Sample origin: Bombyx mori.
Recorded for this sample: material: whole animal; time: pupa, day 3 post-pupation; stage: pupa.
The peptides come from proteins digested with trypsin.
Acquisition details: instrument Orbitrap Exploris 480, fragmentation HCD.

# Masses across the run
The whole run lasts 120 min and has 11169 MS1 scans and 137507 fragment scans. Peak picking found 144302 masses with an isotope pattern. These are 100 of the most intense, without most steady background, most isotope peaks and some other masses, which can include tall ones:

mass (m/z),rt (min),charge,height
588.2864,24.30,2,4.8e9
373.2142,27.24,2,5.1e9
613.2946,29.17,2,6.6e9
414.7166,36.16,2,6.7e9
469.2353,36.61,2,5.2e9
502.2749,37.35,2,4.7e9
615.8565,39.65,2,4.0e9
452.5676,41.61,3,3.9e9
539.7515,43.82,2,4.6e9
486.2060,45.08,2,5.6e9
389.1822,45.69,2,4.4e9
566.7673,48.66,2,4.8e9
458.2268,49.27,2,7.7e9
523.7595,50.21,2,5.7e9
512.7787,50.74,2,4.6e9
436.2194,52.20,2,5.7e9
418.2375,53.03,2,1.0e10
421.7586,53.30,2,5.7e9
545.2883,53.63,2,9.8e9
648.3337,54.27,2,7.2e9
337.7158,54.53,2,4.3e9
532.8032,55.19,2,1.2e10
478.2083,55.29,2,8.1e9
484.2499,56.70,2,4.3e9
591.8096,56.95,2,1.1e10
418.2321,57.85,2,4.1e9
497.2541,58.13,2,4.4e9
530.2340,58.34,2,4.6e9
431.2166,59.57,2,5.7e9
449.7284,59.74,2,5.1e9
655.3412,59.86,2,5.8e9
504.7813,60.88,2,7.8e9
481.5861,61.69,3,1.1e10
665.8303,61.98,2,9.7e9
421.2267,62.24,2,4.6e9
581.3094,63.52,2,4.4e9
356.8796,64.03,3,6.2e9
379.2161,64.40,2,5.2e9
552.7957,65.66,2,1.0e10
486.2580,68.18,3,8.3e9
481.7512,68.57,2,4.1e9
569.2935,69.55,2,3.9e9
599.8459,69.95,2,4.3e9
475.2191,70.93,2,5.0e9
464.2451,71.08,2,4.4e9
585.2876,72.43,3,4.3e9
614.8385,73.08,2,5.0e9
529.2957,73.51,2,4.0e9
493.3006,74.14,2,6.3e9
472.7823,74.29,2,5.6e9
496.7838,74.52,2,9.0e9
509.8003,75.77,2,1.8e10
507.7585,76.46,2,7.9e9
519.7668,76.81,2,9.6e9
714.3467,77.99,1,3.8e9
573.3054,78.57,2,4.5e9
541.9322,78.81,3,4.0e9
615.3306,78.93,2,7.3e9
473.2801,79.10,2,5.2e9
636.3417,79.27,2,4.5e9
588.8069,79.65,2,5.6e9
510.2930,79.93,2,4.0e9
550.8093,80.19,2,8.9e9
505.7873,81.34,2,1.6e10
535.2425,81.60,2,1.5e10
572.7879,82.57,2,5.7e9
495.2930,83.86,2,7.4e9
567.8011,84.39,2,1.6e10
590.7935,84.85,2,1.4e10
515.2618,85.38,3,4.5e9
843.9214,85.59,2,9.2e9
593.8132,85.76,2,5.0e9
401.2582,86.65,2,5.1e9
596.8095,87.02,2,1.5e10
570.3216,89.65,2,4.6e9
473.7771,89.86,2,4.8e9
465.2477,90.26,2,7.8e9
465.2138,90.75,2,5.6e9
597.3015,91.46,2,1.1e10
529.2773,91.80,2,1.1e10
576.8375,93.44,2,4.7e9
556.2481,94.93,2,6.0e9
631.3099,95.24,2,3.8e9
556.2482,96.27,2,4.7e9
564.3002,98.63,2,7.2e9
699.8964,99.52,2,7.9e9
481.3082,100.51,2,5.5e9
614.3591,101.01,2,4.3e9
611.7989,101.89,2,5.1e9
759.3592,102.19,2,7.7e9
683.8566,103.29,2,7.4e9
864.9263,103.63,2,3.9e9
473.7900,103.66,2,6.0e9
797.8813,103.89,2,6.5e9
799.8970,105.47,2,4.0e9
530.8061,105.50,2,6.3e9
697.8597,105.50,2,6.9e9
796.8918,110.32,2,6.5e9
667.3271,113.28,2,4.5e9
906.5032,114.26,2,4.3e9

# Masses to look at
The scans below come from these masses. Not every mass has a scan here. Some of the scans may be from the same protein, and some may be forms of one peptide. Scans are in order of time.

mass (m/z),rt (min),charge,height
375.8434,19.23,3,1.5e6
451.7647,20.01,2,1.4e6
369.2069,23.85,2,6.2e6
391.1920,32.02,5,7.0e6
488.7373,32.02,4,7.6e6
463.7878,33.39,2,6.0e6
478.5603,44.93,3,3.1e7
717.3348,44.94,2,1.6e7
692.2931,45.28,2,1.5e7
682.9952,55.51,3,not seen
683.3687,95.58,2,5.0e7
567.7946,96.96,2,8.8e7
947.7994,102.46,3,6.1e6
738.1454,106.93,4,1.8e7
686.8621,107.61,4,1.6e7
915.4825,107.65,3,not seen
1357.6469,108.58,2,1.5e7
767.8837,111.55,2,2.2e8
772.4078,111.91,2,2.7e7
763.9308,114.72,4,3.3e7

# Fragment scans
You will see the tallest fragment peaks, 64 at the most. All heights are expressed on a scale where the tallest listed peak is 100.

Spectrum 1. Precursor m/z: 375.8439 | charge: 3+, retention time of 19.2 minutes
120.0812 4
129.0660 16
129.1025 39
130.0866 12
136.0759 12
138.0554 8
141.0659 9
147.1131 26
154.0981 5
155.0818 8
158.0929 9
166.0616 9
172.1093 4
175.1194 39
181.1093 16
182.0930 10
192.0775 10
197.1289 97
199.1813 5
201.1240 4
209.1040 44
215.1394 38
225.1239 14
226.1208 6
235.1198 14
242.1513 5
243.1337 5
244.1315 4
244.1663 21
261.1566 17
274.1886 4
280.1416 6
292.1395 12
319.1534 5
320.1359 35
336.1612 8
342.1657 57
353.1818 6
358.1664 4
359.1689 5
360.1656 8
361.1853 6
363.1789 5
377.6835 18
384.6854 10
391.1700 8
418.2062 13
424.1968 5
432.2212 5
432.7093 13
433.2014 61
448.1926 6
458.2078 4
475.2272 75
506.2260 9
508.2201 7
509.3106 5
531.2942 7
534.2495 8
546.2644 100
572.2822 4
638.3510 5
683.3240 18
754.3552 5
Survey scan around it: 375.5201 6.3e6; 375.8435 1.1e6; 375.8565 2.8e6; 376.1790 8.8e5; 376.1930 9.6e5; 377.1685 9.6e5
Marked peaks: 129.1025 = y1-H2O; 130.0866 = y1-NH3; 147.1131 = y1; 215.1394 = a2; 225.1239 = b2-H2O; 243.1337 = b2; 244.1315 = y2-NH3; 261.1566 = y2; 336.1612 = y6²⁺; 358.1664 = b3; 384.6854 = y7²⁺; 433.2014 = y4; 534.2495 = y5
Proposed sequence: IEDPHTGDNK
Chance of being right: 0.99
Also possible: none
From: Cuticle protein (bmwcp8, Q9BPR2)
Probable second peptide in the scan: ELQAHAGGGER (3+), giving 175.1194 = y1; 361.1853 = y3; 418.2062 = y4; 475.2272 = y5; 546.2644 = y6; 683.3240 = y7; 754.3552 = y8

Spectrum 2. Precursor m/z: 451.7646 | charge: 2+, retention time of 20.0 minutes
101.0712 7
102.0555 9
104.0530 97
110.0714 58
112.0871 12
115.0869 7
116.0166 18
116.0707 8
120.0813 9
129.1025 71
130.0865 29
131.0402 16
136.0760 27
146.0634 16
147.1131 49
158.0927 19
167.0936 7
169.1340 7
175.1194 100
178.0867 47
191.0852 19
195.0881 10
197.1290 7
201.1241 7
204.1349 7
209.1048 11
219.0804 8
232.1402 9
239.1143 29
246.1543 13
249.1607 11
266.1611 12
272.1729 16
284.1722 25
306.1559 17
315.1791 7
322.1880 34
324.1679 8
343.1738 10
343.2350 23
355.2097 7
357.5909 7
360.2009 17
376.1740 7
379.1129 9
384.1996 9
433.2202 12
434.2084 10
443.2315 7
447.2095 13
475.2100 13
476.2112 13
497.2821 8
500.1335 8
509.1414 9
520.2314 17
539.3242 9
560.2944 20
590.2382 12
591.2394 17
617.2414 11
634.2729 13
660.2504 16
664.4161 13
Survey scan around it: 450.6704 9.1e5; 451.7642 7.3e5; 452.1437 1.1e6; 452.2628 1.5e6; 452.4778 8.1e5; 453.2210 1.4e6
Marked peaks: 110.0714 = H immonium; 129.1025 = y1-H2O; 130.0865 = y1-NH3; 147.1131 = y1; 239.1143 = b2; 322.1880 = internal-HAI; 343.2350 = y3; 376.1740 = b3; 447.2095 = b4; 560.2944 = b5; 664.4161 = y6
Proposed sequence: THHAIPVK
Chance of being right: 0.99
Also possible: none
From: Cuticle protein (bmwcp8, Q9BPR2)

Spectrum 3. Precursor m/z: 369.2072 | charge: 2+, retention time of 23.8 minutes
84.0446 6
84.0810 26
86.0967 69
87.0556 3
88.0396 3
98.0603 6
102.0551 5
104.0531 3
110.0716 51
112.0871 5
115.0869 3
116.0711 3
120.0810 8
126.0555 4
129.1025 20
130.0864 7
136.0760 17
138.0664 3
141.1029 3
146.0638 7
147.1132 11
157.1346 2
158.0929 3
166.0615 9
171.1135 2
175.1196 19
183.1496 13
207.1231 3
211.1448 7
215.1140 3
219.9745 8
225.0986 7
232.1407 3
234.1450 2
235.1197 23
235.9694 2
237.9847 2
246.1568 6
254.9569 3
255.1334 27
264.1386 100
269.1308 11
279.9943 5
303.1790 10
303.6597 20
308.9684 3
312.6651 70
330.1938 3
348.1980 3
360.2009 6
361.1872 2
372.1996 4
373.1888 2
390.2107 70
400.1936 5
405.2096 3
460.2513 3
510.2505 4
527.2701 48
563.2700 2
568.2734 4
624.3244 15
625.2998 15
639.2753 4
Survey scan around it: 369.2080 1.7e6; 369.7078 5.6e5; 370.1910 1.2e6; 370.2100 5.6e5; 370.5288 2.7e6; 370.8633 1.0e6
Marked peaks: 86.0967 = L/I immonium; 110.0716 = H immonium; 112.0871 = R-NH3 immonium; 158.0929 = y1-NH3; 175.1196 = y1; 183.1496 = a2; 207.1231 = internal-PH-CO; 211.1448 = b2; 215.1140 = y2-NH3; 225.0986 = internal-HS; 232.1407 = y2; 235.1197 = internal-PH; 255.1334 = y5-H2O²⁺; 264.1386 = y5²⁺; 303.1790 = y3; 303.6597 = y6-H2O²⁺; 312.6651 = y6²⁺; 330.1938 = b3-H2O; 360.2009 = precursor-H2O²⁺; 372.1996 = y4-H2O; 390.2107 = y4; 527.2701 = y5; 624.3244 = y6
Proposed sequence: LPHSAGR
Chance of being right: 0.99
Also possible: none
From: Ribosomal protein S5 (RpS5, Q5UAN9)

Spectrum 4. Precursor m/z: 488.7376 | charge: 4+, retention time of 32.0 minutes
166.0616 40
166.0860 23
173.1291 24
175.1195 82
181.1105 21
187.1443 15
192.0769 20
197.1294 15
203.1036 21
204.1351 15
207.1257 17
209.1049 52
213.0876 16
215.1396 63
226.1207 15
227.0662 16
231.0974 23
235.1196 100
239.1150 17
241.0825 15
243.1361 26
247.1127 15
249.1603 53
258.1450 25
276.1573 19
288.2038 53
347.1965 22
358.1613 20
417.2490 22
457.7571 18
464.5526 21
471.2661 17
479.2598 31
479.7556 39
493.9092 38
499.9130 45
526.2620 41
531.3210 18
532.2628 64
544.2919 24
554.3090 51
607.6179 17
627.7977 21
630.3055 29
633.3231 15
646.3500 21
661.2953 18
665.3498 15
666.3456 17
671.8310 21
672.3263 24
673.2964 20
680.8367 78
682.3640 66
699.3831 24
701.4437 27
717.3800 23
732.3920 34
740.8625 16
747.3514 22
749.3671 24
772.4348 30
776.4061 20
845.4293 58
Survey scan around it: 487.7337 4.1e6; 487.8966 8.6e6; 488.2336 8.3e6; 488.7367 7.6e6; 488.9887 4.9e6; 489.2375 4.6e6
Compared with scan 1, this peptide measures about 826.41 Da heavier. Recurring here: scan 1's b2 and b3. Moved by the same mass, divided by the ion's charge: that scan's y6²⁺ to 749.3671 (y12²⁺ here).
Marked peaks: 175.1195 = y1; 207.1257 = internal-PH-CO; 213.0876 = internal-DP; 215.1396 = a2; 235.1196 = internal-PH; 239.1150 = internal-HT; 243.1361 = b2; 288.2038 = y2; 358.1613 = b3; 417.2490 = y3; 499.9130 = y12³⁺; 532.2628 = y13³⁺; 544.2919 = y8²⁺; 554.3090 = y4; 630.3055 = y10²⁺; 671.8310 = y11-H2O²⁺; 672.3263 = y11-NH3²⁺; 680.8367 = y11²⁺; 682.3640 = y5; 740.8625 = y12-NH3²⁺; 749.3671 = y12²⁺; 845.4293 = y6
Proposed sequence: IEDPHTGDNKYQHEIR
Chance of being right: 0.99
Also possible: none
From: Cuticle protein (bmwcp8, Q9BPR2)

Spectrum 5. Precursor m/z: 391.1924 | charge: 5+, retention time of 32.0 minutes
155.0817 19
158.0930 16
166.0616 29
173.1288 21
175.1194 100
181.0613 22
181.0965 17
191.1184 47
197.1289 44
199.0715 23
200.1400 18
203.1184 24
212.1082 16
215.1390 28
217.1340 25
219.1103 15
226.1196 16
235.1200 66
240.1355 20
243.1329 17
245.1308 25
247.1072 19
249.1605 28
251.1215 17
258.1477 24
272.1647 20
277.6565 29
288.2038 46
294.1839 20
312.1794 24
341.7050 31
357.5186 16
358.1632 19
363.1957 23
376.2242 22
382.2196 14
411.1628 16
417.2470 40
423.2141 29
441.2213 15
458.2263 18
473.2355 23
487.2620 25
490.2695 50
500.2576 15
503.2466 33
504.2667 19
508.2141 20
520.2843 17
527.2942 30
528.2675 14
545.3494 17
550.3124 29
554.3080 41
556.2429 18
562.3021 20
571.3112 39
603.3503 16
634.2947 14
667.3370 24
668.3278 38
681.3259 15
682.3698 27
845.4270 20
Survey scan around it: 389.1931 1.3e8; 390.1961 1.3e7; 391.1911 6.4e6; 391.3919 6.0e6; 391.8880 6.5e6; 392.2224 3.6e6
The same neutral mass as scan 4, at another charge and at about the same time. Shared peaks include scan 4's b2, b3, y1, y2, y3, y4, y5 and y6.
Marked peaks: 158.0930 = y1-NH3; 175.1194 = y1; 215.1390 = a2; 243.1329 = b2; 277.6565 = y4²⁺; 288.2038 = y2; 358.1632 = b3; 363.1957 = y8³⁺; 411.1628 = internal-HTGD; 417.2470 = y3; 423.2141 = y6²⁺; 487.2620 = y7²⁺; 508.2141 = internal-PHTGD; 554.3080 = y4; 682.3698 = y5; 845.4270 = y6
Proposed sequence: IEDPHTGDNKYQHEIR
Chance of being right: 0.99
Also possible: none
From: Cuticle protein (bmwcp8, Q9BPR2)

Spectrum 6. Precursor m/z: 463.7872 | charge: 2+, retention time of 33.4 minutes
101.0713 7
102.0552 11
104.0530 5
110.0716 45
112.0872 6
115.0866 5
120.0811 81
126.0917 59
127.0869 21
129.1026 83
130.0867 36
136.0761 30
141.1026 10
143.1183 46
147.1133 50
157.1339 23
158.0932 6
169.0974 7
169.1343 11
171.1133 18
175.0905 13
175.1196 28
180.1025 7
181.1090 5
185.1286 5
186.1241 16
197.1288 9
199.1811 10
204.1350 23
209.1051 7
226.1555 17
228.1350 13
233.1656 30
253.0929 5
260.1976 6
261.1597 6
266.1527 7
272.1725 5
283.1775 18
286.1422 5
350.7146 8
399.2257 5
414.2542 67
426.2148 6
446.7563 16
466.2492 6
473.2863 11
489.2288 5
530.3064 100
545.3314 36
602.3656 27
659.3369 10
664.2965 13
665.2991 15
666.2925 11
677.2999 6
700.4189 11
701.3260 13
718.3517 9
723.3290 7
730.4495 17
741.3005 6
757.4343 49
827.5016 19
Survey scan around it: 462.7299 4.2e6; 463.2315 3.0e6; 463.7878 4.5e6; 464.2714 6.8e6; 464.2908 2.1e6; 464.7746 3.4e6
Marked peaks: none made
Proposed sequence: unassigned

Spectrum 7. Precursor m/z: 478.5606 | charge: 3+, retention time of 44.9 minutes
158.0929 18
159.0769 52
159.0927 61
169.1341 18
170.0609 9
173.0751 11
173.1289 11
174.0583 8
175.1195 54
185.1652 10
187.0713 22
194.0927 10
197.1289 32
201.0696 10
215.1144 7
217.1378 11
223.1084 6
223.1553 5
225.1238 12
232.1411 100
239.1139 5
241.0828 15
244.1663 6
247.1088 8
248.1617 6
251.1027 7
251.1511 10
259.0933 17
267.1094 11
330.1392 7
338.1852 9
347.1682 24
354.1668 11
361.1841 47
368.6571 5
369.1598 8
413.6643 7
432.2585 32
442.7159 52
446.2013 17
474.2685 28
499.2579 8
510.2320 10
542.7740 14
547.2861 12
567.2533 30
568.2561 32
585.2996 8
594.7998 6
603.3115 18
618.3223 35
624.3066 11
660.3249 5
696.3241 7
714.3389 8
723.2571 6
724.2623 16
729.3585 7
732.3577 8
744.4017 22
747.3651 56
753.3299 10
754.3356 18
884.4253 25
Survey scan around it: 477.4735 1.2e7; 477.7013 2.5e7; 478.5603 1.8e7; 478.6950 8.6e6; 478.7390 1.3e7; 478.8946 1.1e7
Marked peaks: 158.0929 = y1-NH3; 159.0769 = a2; 175.1195 = y1; 187.0713 = b2; 338.1852 = internal-SLH; 432.2585 = y4; 442.7159 = y8²⁺; 499.2579 = y9²⁺; 542.7740 = y10²⁺; 547.2861 = y5; 618.3223 = y6; 624.3066 = y11²⁺; 729.3585 = y7-H2O; 747.3651 = y7; 884.4253 = y8
Proposed sequence: GEYSLHEADGSIR
Chance of being right: 0.99
Also possible: none
From: Cuticle protein (bmwcp8, Q9BPR2)

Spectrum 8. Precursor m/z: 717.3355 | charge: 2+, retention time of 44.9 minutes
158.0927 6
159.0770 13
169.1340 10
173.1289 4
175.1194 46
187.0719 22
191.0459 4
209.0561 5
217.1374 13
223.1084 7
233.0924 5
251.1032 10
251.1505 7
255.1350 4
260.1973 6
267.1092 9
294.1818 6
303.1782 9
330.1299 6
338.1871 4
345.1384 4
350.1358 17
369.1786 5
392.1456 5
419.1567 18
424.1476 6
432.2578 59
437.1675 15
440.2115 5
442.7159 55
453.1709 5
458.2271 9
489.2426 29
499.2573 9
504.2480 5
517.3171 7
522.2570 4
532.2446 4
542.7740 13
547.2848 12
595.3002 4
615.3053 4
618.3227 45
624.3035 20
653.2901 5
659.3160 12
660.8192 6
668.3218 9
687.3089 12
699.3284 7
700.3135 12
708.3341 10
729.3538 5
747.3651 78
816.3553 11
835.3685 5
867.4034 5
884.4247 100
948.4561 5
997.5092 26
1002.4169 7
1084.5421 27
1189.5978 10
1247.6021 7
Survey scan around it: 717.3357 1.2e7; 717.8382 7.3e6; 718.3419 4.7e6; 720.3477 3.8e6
The same neutral mass as scan 7, at another charge and at about the same time. Shared peaks include scan 7's y5, y6, y7, y8, y8²⁺, y9²⁺, y10²⁺ and y11²⁺.
Marked peaks: 158.0927 = y1-NH3; 159.0770 = a2; 175.1194 = y1; 187.0719 = b2; 223.1084 = internal-YS-CO; 233.0924 = internal-YS-H2O; 251.1032 = internal-YS; 251.1505 = internal-LH; 267.1092 = internal-HE; 350.1358 = b3; 419.1567 = b4-H2O; 432.2578 = y4; 437.1675 = b4; 442.7159 = y8²⁺; 453.1709 = internal-HEAD; 499.2573 = y9²⁺; 532.2446 = b5-H2O; 542.7740 = y10²⁺; 547.2848 = y5; 615.3053 = y11-H2O²⁺; 618.3227 = y6; 624.3035 = y11²⁺; 659.3160 = a6; 687.3089 = b6; 708.3341 = precursor-H2O²⁺; 729.3538 = y7-H2O; 747.3651 = y7; 816.3553 = b7; 867.4034 = y8-NH3; 884.4247 = y8; 997.5092 = y9; 1002.4169 = b9; 1084.5421 = y10; 1247.6021 = y11
Proposed sequence: GEYSLHEADGSIR
Chance of being right: 0.99
Also possible: none
From: Cuticle protein (bmwcp8, Q9BPR2)

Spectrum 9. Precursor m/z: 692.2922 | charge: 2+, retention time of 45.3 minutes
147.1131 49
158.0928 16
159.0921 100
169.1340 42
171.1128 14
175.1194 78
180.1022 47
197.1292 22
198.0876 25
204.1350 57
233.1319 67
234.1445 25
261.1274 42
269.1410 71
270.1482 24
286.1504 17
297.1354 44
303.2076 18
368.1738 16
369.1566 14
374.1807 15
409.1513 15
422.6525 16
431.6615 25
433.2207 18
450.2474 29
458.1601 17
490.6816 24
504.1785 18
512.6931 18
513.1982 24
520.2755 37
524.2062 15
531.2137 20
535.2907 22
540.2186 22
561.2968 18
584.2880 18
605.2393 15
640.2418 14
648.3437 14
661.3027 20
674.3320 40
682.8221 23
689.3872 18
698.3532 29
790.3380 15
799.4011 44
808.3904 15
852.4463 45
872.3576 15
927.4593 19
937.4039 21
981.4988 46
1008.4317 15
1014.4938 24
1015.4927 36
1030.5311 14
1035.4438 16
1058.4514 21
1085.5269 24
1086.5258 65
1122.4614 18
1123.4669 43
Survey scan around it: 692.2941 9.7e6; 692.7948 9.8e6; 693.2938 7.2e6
Marked peaks: none made
Proposed sequence: unknown

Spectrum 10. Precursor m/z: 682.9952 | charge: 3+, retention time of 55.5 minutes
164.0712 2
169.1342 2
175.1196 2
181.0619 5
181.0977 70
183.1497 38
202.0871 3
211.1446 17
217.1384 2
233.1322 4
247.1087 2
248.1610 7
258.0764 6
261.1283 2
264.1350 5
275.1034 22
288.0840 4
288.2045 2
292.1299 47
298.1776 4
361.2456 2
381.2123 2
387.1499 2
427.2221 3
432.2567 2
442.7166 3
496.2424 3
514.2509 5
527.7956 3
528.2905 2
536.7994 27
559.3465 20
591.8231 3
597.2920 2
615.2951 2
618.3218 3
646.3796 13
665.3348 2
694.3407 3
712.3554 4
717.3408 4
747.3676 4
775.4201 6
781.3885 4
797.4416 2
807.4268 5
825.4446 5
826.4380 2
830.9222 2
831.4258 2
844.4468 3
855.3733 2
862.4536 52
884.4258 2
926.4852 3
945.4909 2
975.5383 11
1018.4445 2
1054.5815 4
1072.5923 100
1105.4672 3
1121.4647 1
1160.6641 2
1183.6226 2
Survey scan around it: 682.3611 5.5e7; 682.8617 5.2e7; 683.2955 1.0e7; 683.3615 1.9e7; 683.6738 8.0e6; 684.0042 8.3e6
Against scan 7, the neutral mass is about 613.30 Da heavier. Shared peaks include that scan's y1, y4, y6, y7, y8 and y8²⁺.
Marked peaks: 175.1196 = y1; 288.0840 = b3; 288.2045 = y2; 387.1499 = b4; 432.2567 = y4; 442.7166 = y8²⁺; 597.2920 = b6-NH3; 618.3218 = y6; 717.3408 = y13²⁺; 747.3676 = y7; 781.3885 = y14²⁺; 830.9222 = y15²⁺; 831.4258 = y15²⁺ 13C; 884.4258 = y8
Proposed sequence: DGDVVKGEYSLHEADGSIR
Chance of being right: 0.90
Also possible: none
From: Cuticle protein (bmwcp8, Q9BPR2)

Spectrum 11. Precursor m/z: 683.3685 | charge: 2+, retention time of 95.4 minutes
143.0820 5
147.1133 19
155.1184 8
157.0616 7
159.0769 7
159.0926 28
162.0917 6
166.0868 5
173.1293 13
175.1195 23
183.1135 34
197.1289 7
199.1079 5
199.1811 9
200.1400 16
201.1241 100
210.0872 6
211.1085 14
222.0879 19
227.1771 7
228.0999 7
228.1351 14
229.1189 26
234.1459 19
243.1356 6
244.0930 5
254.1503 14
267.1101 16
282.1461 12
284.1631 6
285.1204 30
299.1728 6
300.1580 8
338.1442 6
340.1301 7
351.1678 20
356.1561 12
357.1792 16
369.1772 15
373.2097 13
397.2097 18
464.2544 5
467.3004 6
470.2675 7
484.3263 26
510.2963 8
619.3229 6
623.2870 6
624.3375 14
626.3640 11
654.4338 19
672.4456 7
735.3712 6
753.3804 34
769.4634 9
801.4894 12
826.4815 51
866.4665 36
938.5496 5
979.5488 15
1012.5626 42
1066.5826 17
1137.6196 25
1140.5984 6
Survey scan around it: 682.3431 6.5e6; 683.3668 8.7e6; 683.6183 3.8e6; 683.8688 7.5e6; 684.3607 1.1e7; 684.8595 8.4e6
Marked peaks: 147.1133 = y1; 201.1241 = a2; 211.1085 = b2-H2O; 229.1189 = b2; 234.1459 = y2; 282.1461 = b3-H2O; 300.1580 = b3; 357.1792 = internal-IEN; 369.1772 = b4-H2O; 397.2097 = y3; 510.2963 = y4; 624.3375 = y5; 735.3712 = y6-H2O; 753.3804 = y6; 866.4665 = y7; 979.5488 = y8; 1066.5826 = y9; 1137.6196 = y10
Proposed sequence: EVASLIENLYSK
Chance of being right: 0.99
Also possible: none
From: CLIC N-terminal domain-containing protein (733121, A0A8R2G721)

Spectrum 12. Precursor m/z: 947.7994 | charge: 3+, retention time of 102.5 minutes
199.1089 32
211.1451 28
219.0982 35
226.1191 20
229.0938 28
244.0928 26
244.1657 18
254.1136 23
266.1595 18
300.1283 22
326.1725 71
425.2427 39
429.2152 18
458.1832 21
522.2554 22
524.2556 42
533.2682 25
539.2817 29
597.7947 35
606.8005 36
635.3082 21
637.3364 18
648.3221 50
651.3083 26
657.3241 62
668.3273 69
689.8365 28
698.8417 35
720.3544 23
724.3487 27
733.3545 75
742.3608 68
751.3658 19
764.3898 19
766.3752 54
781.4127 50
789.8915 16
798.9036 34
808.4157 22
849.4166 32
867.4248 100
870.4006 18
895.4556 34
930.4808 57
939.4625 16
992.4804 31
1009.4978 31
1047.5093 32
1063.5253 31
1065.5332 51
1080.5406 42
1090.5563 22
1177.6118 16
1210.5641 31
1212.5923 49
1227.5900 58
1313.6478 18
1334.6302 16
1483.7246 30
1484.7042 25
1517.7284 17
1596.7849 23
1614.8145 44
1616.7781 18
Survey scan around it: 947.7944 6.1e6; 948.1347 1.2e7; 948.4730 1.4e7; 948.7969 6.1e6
Marked peaks: 199.1089 = internal-TP; 211.1451 = internal-IP; 219.0982 = y2; 229.0938 = internal-NN; 244.0928 = internal-NE; 254.1136 = b4-NH3²⁺; 266.1595 = b2; 326.1725 = internal-PID; 425.2427 = internal-PIDV; 524.2556 = b4; 533.2682 = b9²⁺; 539.2817 = internal-PIDVN; 597.7947 = b10-H2O²⁺; 606.8005 = b10²⁺; 635.3082 = internal-PTFTTS; 637.3364 = b5; 648.3221 = b11-H2O²⁺; 657.3241 = b11²⁺; 668.3273 = internal-PIDVNE; 698.8417 = b12-H2O²⁺; 742.3608 = b13-H2O²⁺; 751.3658 = b13²⁺; 766.3752 = b6; 798.9036 = b14-H2O²⁺; 849.4166 = b7-H2O; 867.4248 = b7; 1047.5093 = b9-H2O; 1065.5332 = b9; 1210.5641 = y11-NH3; 1212.5923 = b10; 1227.5900 = y11; 1313.6478 = b11; 1483.7246 = b13-H2O; 1484.7042 = b13-NH3; 1596.7849 = b14-H2O; 1614.8145 = b14
Proposed sequence: KHEELETPTFTTSIPIDVNELNNAE
Chance of being right: 0.90
Also possible: none
From: CLIC N-terminal domain-containing protein (733121, A0A8R2G721)

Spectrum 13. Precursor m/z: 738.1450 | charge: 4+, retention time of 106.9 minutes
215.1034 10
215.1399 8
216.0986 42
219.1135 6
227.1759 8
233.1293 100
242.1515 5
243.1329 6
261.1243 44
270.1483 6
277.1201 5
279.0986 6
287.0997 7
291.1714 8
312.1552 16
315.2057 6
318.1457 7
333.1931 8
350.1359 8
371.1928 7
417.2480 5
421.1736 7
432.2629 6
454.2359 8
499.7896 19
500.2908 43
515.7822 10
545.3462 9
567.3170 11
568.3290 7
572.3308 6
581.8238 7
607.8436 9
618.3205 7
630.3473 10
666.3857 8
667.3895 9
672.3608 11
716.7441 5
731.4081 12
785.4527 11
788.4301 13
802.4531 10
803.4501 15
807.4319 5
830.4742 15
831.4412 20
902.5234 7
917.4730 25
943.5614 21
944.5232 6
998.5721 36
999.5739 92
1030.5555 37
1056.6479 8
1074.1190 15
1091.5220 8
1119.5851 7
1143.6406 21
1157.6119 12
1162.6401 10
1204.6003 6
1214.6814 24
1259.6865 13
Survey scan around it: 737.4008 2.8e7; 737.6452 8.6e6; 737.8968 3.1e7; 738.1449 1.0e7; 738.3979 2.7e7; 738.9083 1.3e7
Marked peaks: 216.0986 = b2; 242.1515 = internal-GLA; 287.0997 = internal-DNG; 417.2480 = y3; 515.7822 = y8²⁺; 545.3462 = y4; 572.3308 = y9²⁺; 607.8436 = y10²⁺; 666.3857 = internal-PILIDN; 667.3895 = internal-PILIDN 13C; 788.4301 = y6; 807.4319 = y14²⁺; 917.4730 = y7; 1030.5555 = y8; 1074.1190 = y19²⁺; 1091.5220 = b10-NH3; 1143.6406 = y9; 1204.6003 = b11-NH3; 1214.6814 = y10
Proposed sequence: TNFEATHPPILIDNGLAILENEKIER selected as M+2
Chance of being right: 0.90
Also possible: none
From: CLIC N-terminal domain-containing protein (733121, A0A8R2G721)

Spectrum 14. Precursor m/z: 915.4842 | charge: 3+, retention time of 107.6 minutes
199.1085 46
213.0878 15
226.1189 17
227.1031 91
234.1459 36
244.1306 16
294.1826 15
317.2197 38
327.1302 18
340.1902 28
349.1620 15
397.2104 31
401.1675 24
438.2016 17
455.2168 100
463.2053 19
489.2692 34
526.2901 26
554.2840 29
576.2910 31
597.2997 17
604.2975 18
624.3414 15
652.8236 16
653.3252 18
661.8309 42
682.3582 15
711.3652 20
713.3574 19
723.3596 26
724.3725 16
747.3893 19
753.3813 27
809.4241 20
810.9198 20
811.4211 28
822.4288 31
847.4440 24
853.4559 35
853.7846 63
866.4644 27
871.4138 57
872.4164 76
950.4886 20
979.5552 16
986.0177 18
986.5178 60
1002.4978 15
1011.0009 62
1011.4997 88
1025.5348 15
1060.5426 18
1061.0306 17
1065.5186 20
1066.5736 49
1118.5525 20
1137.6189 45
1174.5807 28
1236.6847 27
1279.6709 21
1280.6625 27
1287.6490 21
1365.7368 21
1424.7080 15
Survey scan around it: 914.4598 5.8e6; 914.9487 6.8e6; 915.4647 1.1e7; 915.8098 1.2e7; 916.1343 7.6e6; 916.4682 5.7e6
Relative to scan 11, the neutral mass is about 1378.71 Da heavier. The peaks in common include that scan's y2, y3, y5, y6, y7, y8, y9 and y10.
Marked peaks: 199.1085 = y3²⁺; 234.1459 = y2; 397.2104 = y3; 624.3414 = y5; 753.3813 = y6; 853.4559 = y23³⁺; 853.7846 = y23³⁺ 13C; 866.4644 = y7; 979.5552 = y8; 1066.5736 = y9; 1137.6189 = y10; 1236.6847 = y11; 1279.6709 = y23²⁺; 1365.7368 = y12
Proposed sequence: SVPGGHNLFVQDKEVASLIENLYSK
Chance of being right: 0.90
Also possible: none
From: CLIC N-terminal domain-containing protein (733121, A0A8R2G721)

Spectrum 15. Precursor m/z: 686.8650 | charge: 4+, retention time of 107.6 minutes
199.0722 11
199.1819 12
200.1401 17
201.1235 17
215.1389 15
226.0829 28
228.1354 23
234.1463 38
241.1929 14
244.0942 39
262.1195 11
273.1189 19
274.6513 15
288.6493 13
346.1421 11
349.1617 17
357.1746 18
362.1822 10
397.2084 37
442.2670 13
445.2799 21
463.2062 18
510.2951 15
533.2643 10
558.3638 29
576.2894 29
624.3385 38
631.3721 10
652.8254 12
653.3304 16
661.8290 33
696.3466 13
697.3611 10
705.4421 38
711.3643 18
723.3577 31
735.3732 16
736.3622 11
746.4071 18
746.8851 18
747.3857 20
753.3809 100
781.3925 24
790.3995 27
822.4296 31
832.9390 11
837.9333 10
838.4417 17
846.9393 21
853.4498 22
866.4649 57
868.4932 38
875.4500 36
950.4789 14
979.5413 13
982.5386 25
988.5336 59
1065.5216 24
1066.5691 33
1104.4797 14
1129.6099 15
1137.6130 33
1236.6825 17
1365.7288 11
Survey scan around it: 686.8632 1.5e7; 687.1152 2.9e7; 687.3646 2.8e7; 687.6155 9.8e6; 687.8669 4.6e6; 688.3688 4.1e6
The same neutral mass as scan 14, at another charge and at about the same time. Shared peaks include scan 14's y6, y7, y8, y9, y10, y11, y12 and y23³⁺.
Marked peaks: 234.1463 = y2; 349.1617 = internal-PGGH; 397.2084 = y3; 463.2062 = internal-PGGHN; 510.2951 = y4; 576.2894 = internal-PGGHNL; 624.3385 = y5; 735.3732 = y6-H2O; 736.3622 = y6-NH3; 753.3809 = y6; 853.4498 = y23³⁺; 866.4649 = y7; 979.5413 = y8; 1066.5691 = y9; 1137.6130 = y10; 1236.6825 = y11; 1365.7288 = y12
Proposed sequence: SVPGGHNLFVQDKEVASLIENLYSK
Chance of being right: 0.99
Also possible: none
From: CLIC N-terminal domain-containing protein (733121, A0A8R2G721)

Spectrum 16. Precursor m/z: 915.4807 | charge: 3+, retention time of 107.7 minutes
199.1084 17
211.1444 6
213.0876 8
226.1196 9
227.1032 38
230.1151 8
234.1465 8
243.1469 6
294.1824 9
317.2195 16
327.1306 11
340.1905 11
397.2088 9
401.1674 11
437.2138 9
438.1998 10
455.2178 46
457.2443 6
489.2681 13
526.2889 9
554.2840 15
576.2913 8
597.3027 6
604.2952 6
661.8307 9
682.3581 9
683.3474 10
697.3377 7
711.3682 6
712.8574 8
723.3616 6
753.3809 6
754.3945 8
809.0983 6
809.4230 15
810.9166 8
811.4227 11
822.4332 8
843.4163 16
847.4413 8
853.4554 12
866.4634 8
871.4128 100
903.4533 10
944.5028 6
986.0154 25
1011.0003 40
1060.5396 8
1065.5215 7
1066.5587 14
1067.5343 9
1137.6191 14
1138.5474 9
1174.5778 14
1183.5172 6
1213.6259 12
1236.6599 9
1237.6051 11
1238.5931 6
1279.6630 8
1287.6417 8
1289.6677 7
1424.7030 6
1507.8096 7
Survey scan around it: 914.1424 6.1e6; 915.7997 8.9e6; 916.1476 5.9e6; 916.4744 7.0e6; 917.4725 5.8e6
Same precursor as scan 14 and at about the same time. The peaks in common include scan 14's y2, y3, y3²⁺, y6, y7, y10 and y23²⁺.
Marked peaks: 199.1084 = y3²⁺; 234.1465 = y2; 397.2088 = y3; 753.3809 = y6; 866.4634 = y7; 1137.6191 = y10; 1279.6630 = y23²⁺
Proposed sequence: SVPGGHNLFVQDKEVASLIENLYSK
Chance of being right: 0.90
Also possible: none
From: CLIC N-terminal domain-containing protein (733121, A0A8R2G721)

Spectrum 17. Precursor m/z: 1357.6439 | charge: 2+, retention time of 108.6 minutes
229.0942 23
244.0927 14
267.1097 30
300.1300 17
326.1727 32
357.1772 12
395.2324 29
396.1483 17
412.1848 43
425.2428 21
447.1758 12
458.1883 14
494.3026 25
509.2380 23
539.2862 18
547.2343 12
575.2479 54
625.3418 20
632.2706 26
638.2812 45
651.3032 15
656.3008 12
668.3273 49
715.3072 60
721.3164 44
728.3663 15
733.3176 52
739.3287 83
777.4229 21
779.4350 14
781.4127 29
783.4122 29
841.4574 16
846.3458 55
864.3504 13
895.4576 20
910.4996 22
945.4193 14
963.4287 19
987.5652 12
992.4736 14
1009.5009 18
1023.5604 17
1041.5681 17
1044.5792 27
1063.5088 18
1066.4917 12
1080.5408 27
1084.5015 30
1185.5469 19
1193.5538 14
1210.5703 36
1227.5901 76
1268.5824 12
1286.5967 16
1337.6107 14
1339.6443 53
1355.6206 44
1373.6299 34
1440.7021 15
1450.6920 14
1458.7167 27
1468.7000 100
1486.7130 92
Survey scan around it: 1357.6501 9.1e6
Marked peaks: 267.1097 = b2; 300.1300 = internal-NNA; 326.1727 = internal-PID; 357.1772 = internal-NEL; 425.2428 = internal-PIDV; 458.1883 = internal-DVNE; 509.2380 = b4; 539.2862 = internal-PIDVN; 638.2812 = b5; 668.3273 = internal-PIDVNE; 721.3164 = b6-H2O; 739.3287 = b6; 1066.4917 = b9-H2O; 1084.5015 = b9; 1185.5469 = b10; 1210.5703 = y11-NH3; 1227.5901 = y11; 1268.5824 = b11-H2O; 1286.5967 = b11; 1355.6206 = b12-H2O; 1373.6299 = b12; 1458.7167 = a13; 1468.7000 = b13-H2O; 1486.7130 = b13
Proposed sequence: HEELETPTFTTSIPIDVNELNNAE selected as M+1
Chance of being right: 0.85
Also possible: none
From: CLIC N-terminal domain-containing protein (733121, A0A8R2G721)

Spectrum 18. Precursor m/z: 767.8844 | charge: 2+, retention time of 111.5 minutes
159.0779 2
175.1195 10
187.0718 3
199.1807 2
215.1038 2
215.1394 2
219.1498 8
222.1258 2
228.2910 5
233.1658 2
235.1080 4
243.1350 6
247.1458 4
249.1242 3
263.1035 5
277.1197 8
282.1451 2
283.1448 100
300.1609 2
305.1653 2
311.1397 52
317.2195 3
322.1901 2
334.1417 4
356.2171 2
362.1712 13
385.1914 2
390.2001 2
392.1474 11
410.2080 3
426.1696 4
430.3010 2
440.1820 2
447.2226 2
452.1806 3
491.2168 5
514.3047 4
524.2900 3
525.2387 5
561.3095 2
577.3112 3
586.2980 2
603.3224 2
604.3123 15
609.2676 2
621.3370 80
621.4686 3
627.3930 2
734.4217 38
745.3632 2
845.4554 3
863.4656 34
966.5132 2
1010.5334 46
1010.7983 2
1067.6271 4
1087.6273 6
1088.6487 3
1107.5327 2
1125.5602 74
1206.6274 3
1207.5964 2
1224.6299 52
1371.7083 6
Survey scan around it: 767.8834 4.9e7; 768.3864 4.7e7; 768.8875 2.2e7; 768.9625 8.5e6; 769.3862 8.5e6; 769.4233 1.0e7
Marked peaks: 175.1195 = y1; 215.1038 = internal-VD; 215.1394 = internal-EI-CO; 219.1498 = internal-FV-CO; 235.1080 = internal-DF-CO; 243.1350 = internal-EI; 247.1458 = internal-FV; 249.1242 = internal-TF; 263.1035 = internal-DF; 277.1197 = internal-FE; 283.1448 = a2; 305.1653 = y2-NH3; 311.1397 = b2; 322.1901 = y2; 362.1712 = internal-FVD; 392.1474 = internal-DFE; 410.2080 = b3; 447.2226 = internal-PTTF; 491.2168 = internal-VDFE; 524.2900 = y4; 525.2387 = b4; 603.3224 = y5-H2O; 604.3123 = y5-NH3; 621.3370 = y5; 734.4217 = y6; 845.4554 = y7-H2O; 863.4656 = y7; 1010.5334 = y8; 1125.5602 = y9; 1206.6274 = y10-H2O; 1207.5964 = y10-NH3; 1224.6299 = y10; 1371.7083 = y11
Proposed sequence: YFVDFEIPTTFR
Chance of being right: 0.99
Also possible: none
From: CLIC N-terminal domain-containing protein (733121, A0A8R2G721)

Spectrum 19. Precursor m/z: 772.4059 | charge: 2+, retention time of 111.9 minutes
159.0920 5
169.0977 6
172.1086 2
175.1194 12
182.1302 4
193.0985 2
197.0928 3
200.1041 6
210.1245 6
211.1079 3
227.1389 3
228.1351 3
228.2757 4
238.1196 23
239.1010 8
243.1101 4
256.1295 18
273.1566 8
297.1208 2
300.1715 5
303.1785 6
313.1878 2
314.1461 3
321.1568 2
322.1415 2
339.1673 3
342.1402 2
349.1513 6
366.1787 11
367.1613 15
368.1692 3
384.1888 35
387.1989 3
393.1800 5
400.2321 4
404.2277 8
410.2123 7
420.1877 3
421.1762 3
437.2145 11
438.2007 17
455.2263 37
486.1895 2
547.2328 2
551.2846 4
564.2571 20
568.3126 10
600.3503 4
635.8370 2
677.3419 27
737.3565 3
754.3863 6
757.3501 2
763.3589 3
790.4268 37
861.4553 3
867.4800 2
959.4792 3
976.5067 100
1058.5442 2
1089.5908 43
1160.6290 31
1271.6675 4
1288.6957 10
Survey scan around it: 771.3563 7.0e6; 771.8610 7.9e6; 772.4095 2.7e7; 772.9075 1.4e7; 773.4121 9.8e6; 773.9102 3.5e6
Marked peaks: 159.0920 = W immonium; 172.1086 = internal-QA-CO; 175.1194 = y1; 200.1041 = internal-QA; 228.1351 = a2; 238.1196 = b2-H2O; 239.1010 = b2-NH3; 243.1101 = internal-NQ; 256.1295 = b2; 300.1715 = internal-IW; 303.1785 = y3; 313.1878 = internal-QAI; 314.1461 = internal-NQA; 366.1787 = b3-H2O; 367.1613 = b3-NH3; 384.1888 = b3; 387.1989 = y4-NH3; 404.2277 = y4; 437.2145 = b4-H2O; 438.2007 = b4-NH3; 455.2263 = b4; 547.2328 = y5-NH3; 551.2846 = b5-NH3; 564.2571 = y5; 568.3126 = b5; 635.8370 = y11-H2O²⁺; 677.3419 = y6; 754.3863 = b6; 790.4268 = y7; 867.4800 = b7; 959.4792 = y8-NH3; 976.5067 = y8; 1089.5908 = y9; 1160.6290 = y10; 1271.6675 = y11-NH3; 1288.6957 = y11
Proposed sequence: [Acetyl]-VNQAIWLLC[Carbamidomethyl]TGAR
Chance of being right: 0.30
Also possible: none
From: Ribosomal protein S5 (RpS5, Q5UAN9), if the peptide is right

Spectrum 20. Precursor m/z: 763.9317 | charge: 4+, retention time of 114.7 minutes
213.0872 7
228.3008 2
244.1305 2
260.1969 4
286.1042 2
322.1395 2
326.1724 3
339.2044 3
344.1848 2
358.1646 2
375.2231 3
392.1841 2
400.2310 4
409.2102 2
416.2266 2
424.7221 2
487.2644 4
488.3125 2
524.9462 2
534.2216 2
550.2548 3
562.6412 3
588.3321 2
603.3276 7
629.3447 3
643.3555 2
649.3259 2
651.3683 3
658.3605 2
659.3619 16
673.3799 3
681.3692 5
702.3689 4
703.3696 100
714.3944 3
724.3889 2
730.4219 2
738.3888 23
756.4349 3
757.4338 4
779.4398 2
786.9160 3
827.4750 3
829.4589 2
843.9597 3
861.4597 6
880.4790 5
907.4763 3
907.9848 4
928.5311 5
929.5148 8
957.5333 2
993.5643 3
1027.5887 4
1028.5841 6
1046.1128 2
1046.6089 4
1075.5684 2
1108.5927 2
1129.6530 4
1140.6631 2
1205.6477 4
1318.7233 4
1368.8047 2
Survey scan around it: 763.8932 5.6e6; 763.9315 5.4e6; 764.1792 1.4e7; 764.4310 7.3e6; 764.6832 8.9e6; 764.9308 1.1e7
Marked peaks: 339.2044 = internal-PLQ; 416.2266 = y4; 424.7221 = b7²⁺; 524.9462 = b14³⁺; 562.6412 = b15³⁺; 588.3321 = b10²⁺; 643.3555 = y6; 681.3692 = b12²⁺; 738.3888 = b13²⁺; 756.4349 = y7; 786.9160 = b14²⁺; 827.4750 = y8; 907.4763 = b16²⁺; 907.9848 = b16²⁺ 13C; 928.5311 = y9; 1027.5887 = y10; 1046.6089 = y20²⁺; 1140.6631 = y11
Proposed sequence: HAFEIIHLLTGENPLQVLVTAIINSGPR
Chance of being right: 0.99
Also possible: none
From: Ribosomal protein S5 (RpS5, Q5UAN9)

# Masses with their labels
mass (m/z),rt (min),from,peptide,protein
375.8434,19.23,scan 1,IEDPHTGDNK,bmwcp8
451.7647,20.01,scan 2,THHAIPVK,bmwcp8
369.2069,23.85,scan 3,LPHSAGR,RpS5
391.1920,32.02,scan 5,IEDPHTGDNKYQHEIR,bmwcp8
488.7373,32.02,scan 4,IEDPHTGDNKYQHEIR,bmwcp8
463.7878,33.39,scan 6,unknown,-
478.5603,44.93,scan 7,GEYSLHEADGSIR,bmwcp8
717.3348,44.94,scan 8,GEYSLHEADGSIR,bmwcp8
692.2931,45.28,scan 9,unknown,-
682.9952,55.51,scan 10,DGDVVKGEYSLHEADGSIR,bmwcp8
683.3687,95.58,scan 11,EVASLIENLYSK,CLIC N-terminal domain-containing protein (A0A8R2G721)
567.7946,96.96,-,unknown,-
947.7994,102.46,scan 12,KHEELETPTFTTSIPIDVNELNNAE,CLIC N-terminal domain-containing protein (A0A8R2G721)
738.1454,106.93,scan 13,TNFEATHPPILIDNGLAILENEKIER selected as M+2,CLIC N-terminal domain-containing protein (A0A8R2G721)
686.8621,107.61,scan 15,SVPGGHNLFVQDKEVASLIENLYSK,CLIC N-terminal domain-containing protein (A0A8R2G721)
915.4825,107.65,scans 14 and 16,SVPGGHNLFVQDKEVASLIENLYSK,CLIC N-terminal domain-containing protein (A0A8R2G721)
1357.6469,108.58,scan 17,HEELETPTFTTSIPIDVNELNNAE selected as M+1,CLIC N-terminal domain-containing protein (A0A8R2G721)
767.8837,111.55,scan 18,YFVDFEIPTTFR,CLIC N-terminal domain-containing protein (A0A8R2G721)
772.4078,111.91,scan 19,[Acetyl]-VNQAIWLLC[Carbamidomethyl]TGAR (only a guess),"RpS5, if the peptide is right"
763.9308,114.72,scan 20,HAFEIIHLLTGENPLQVLVTAIINSGPR,RpS5

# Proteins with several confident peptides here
- Scans 1, 2, 4, 5, 7, 8 and 10: 5 peptides of Cuticle protein (bmwcp8, Q9BPR2). These scans cover residues 41-48 and 169-203 of its 238 residues.
- Scans 3 and 20: 2 peptides of Ribosomal protein S5 (RpS5, Q5UAN9). These scans cover residues 64-70 and 110-137 of its 219 residues. Scan 19 may belong here too.
- Scans 11, 12, 13, 14, 15, 16, 17 and 18: 6 peptides of CLIC N-terminal domain-containing protein (733121, A0A8R2G721). These scans cover residues 72-97, 102-126, 186-197 and 258-282 of its 282 residues.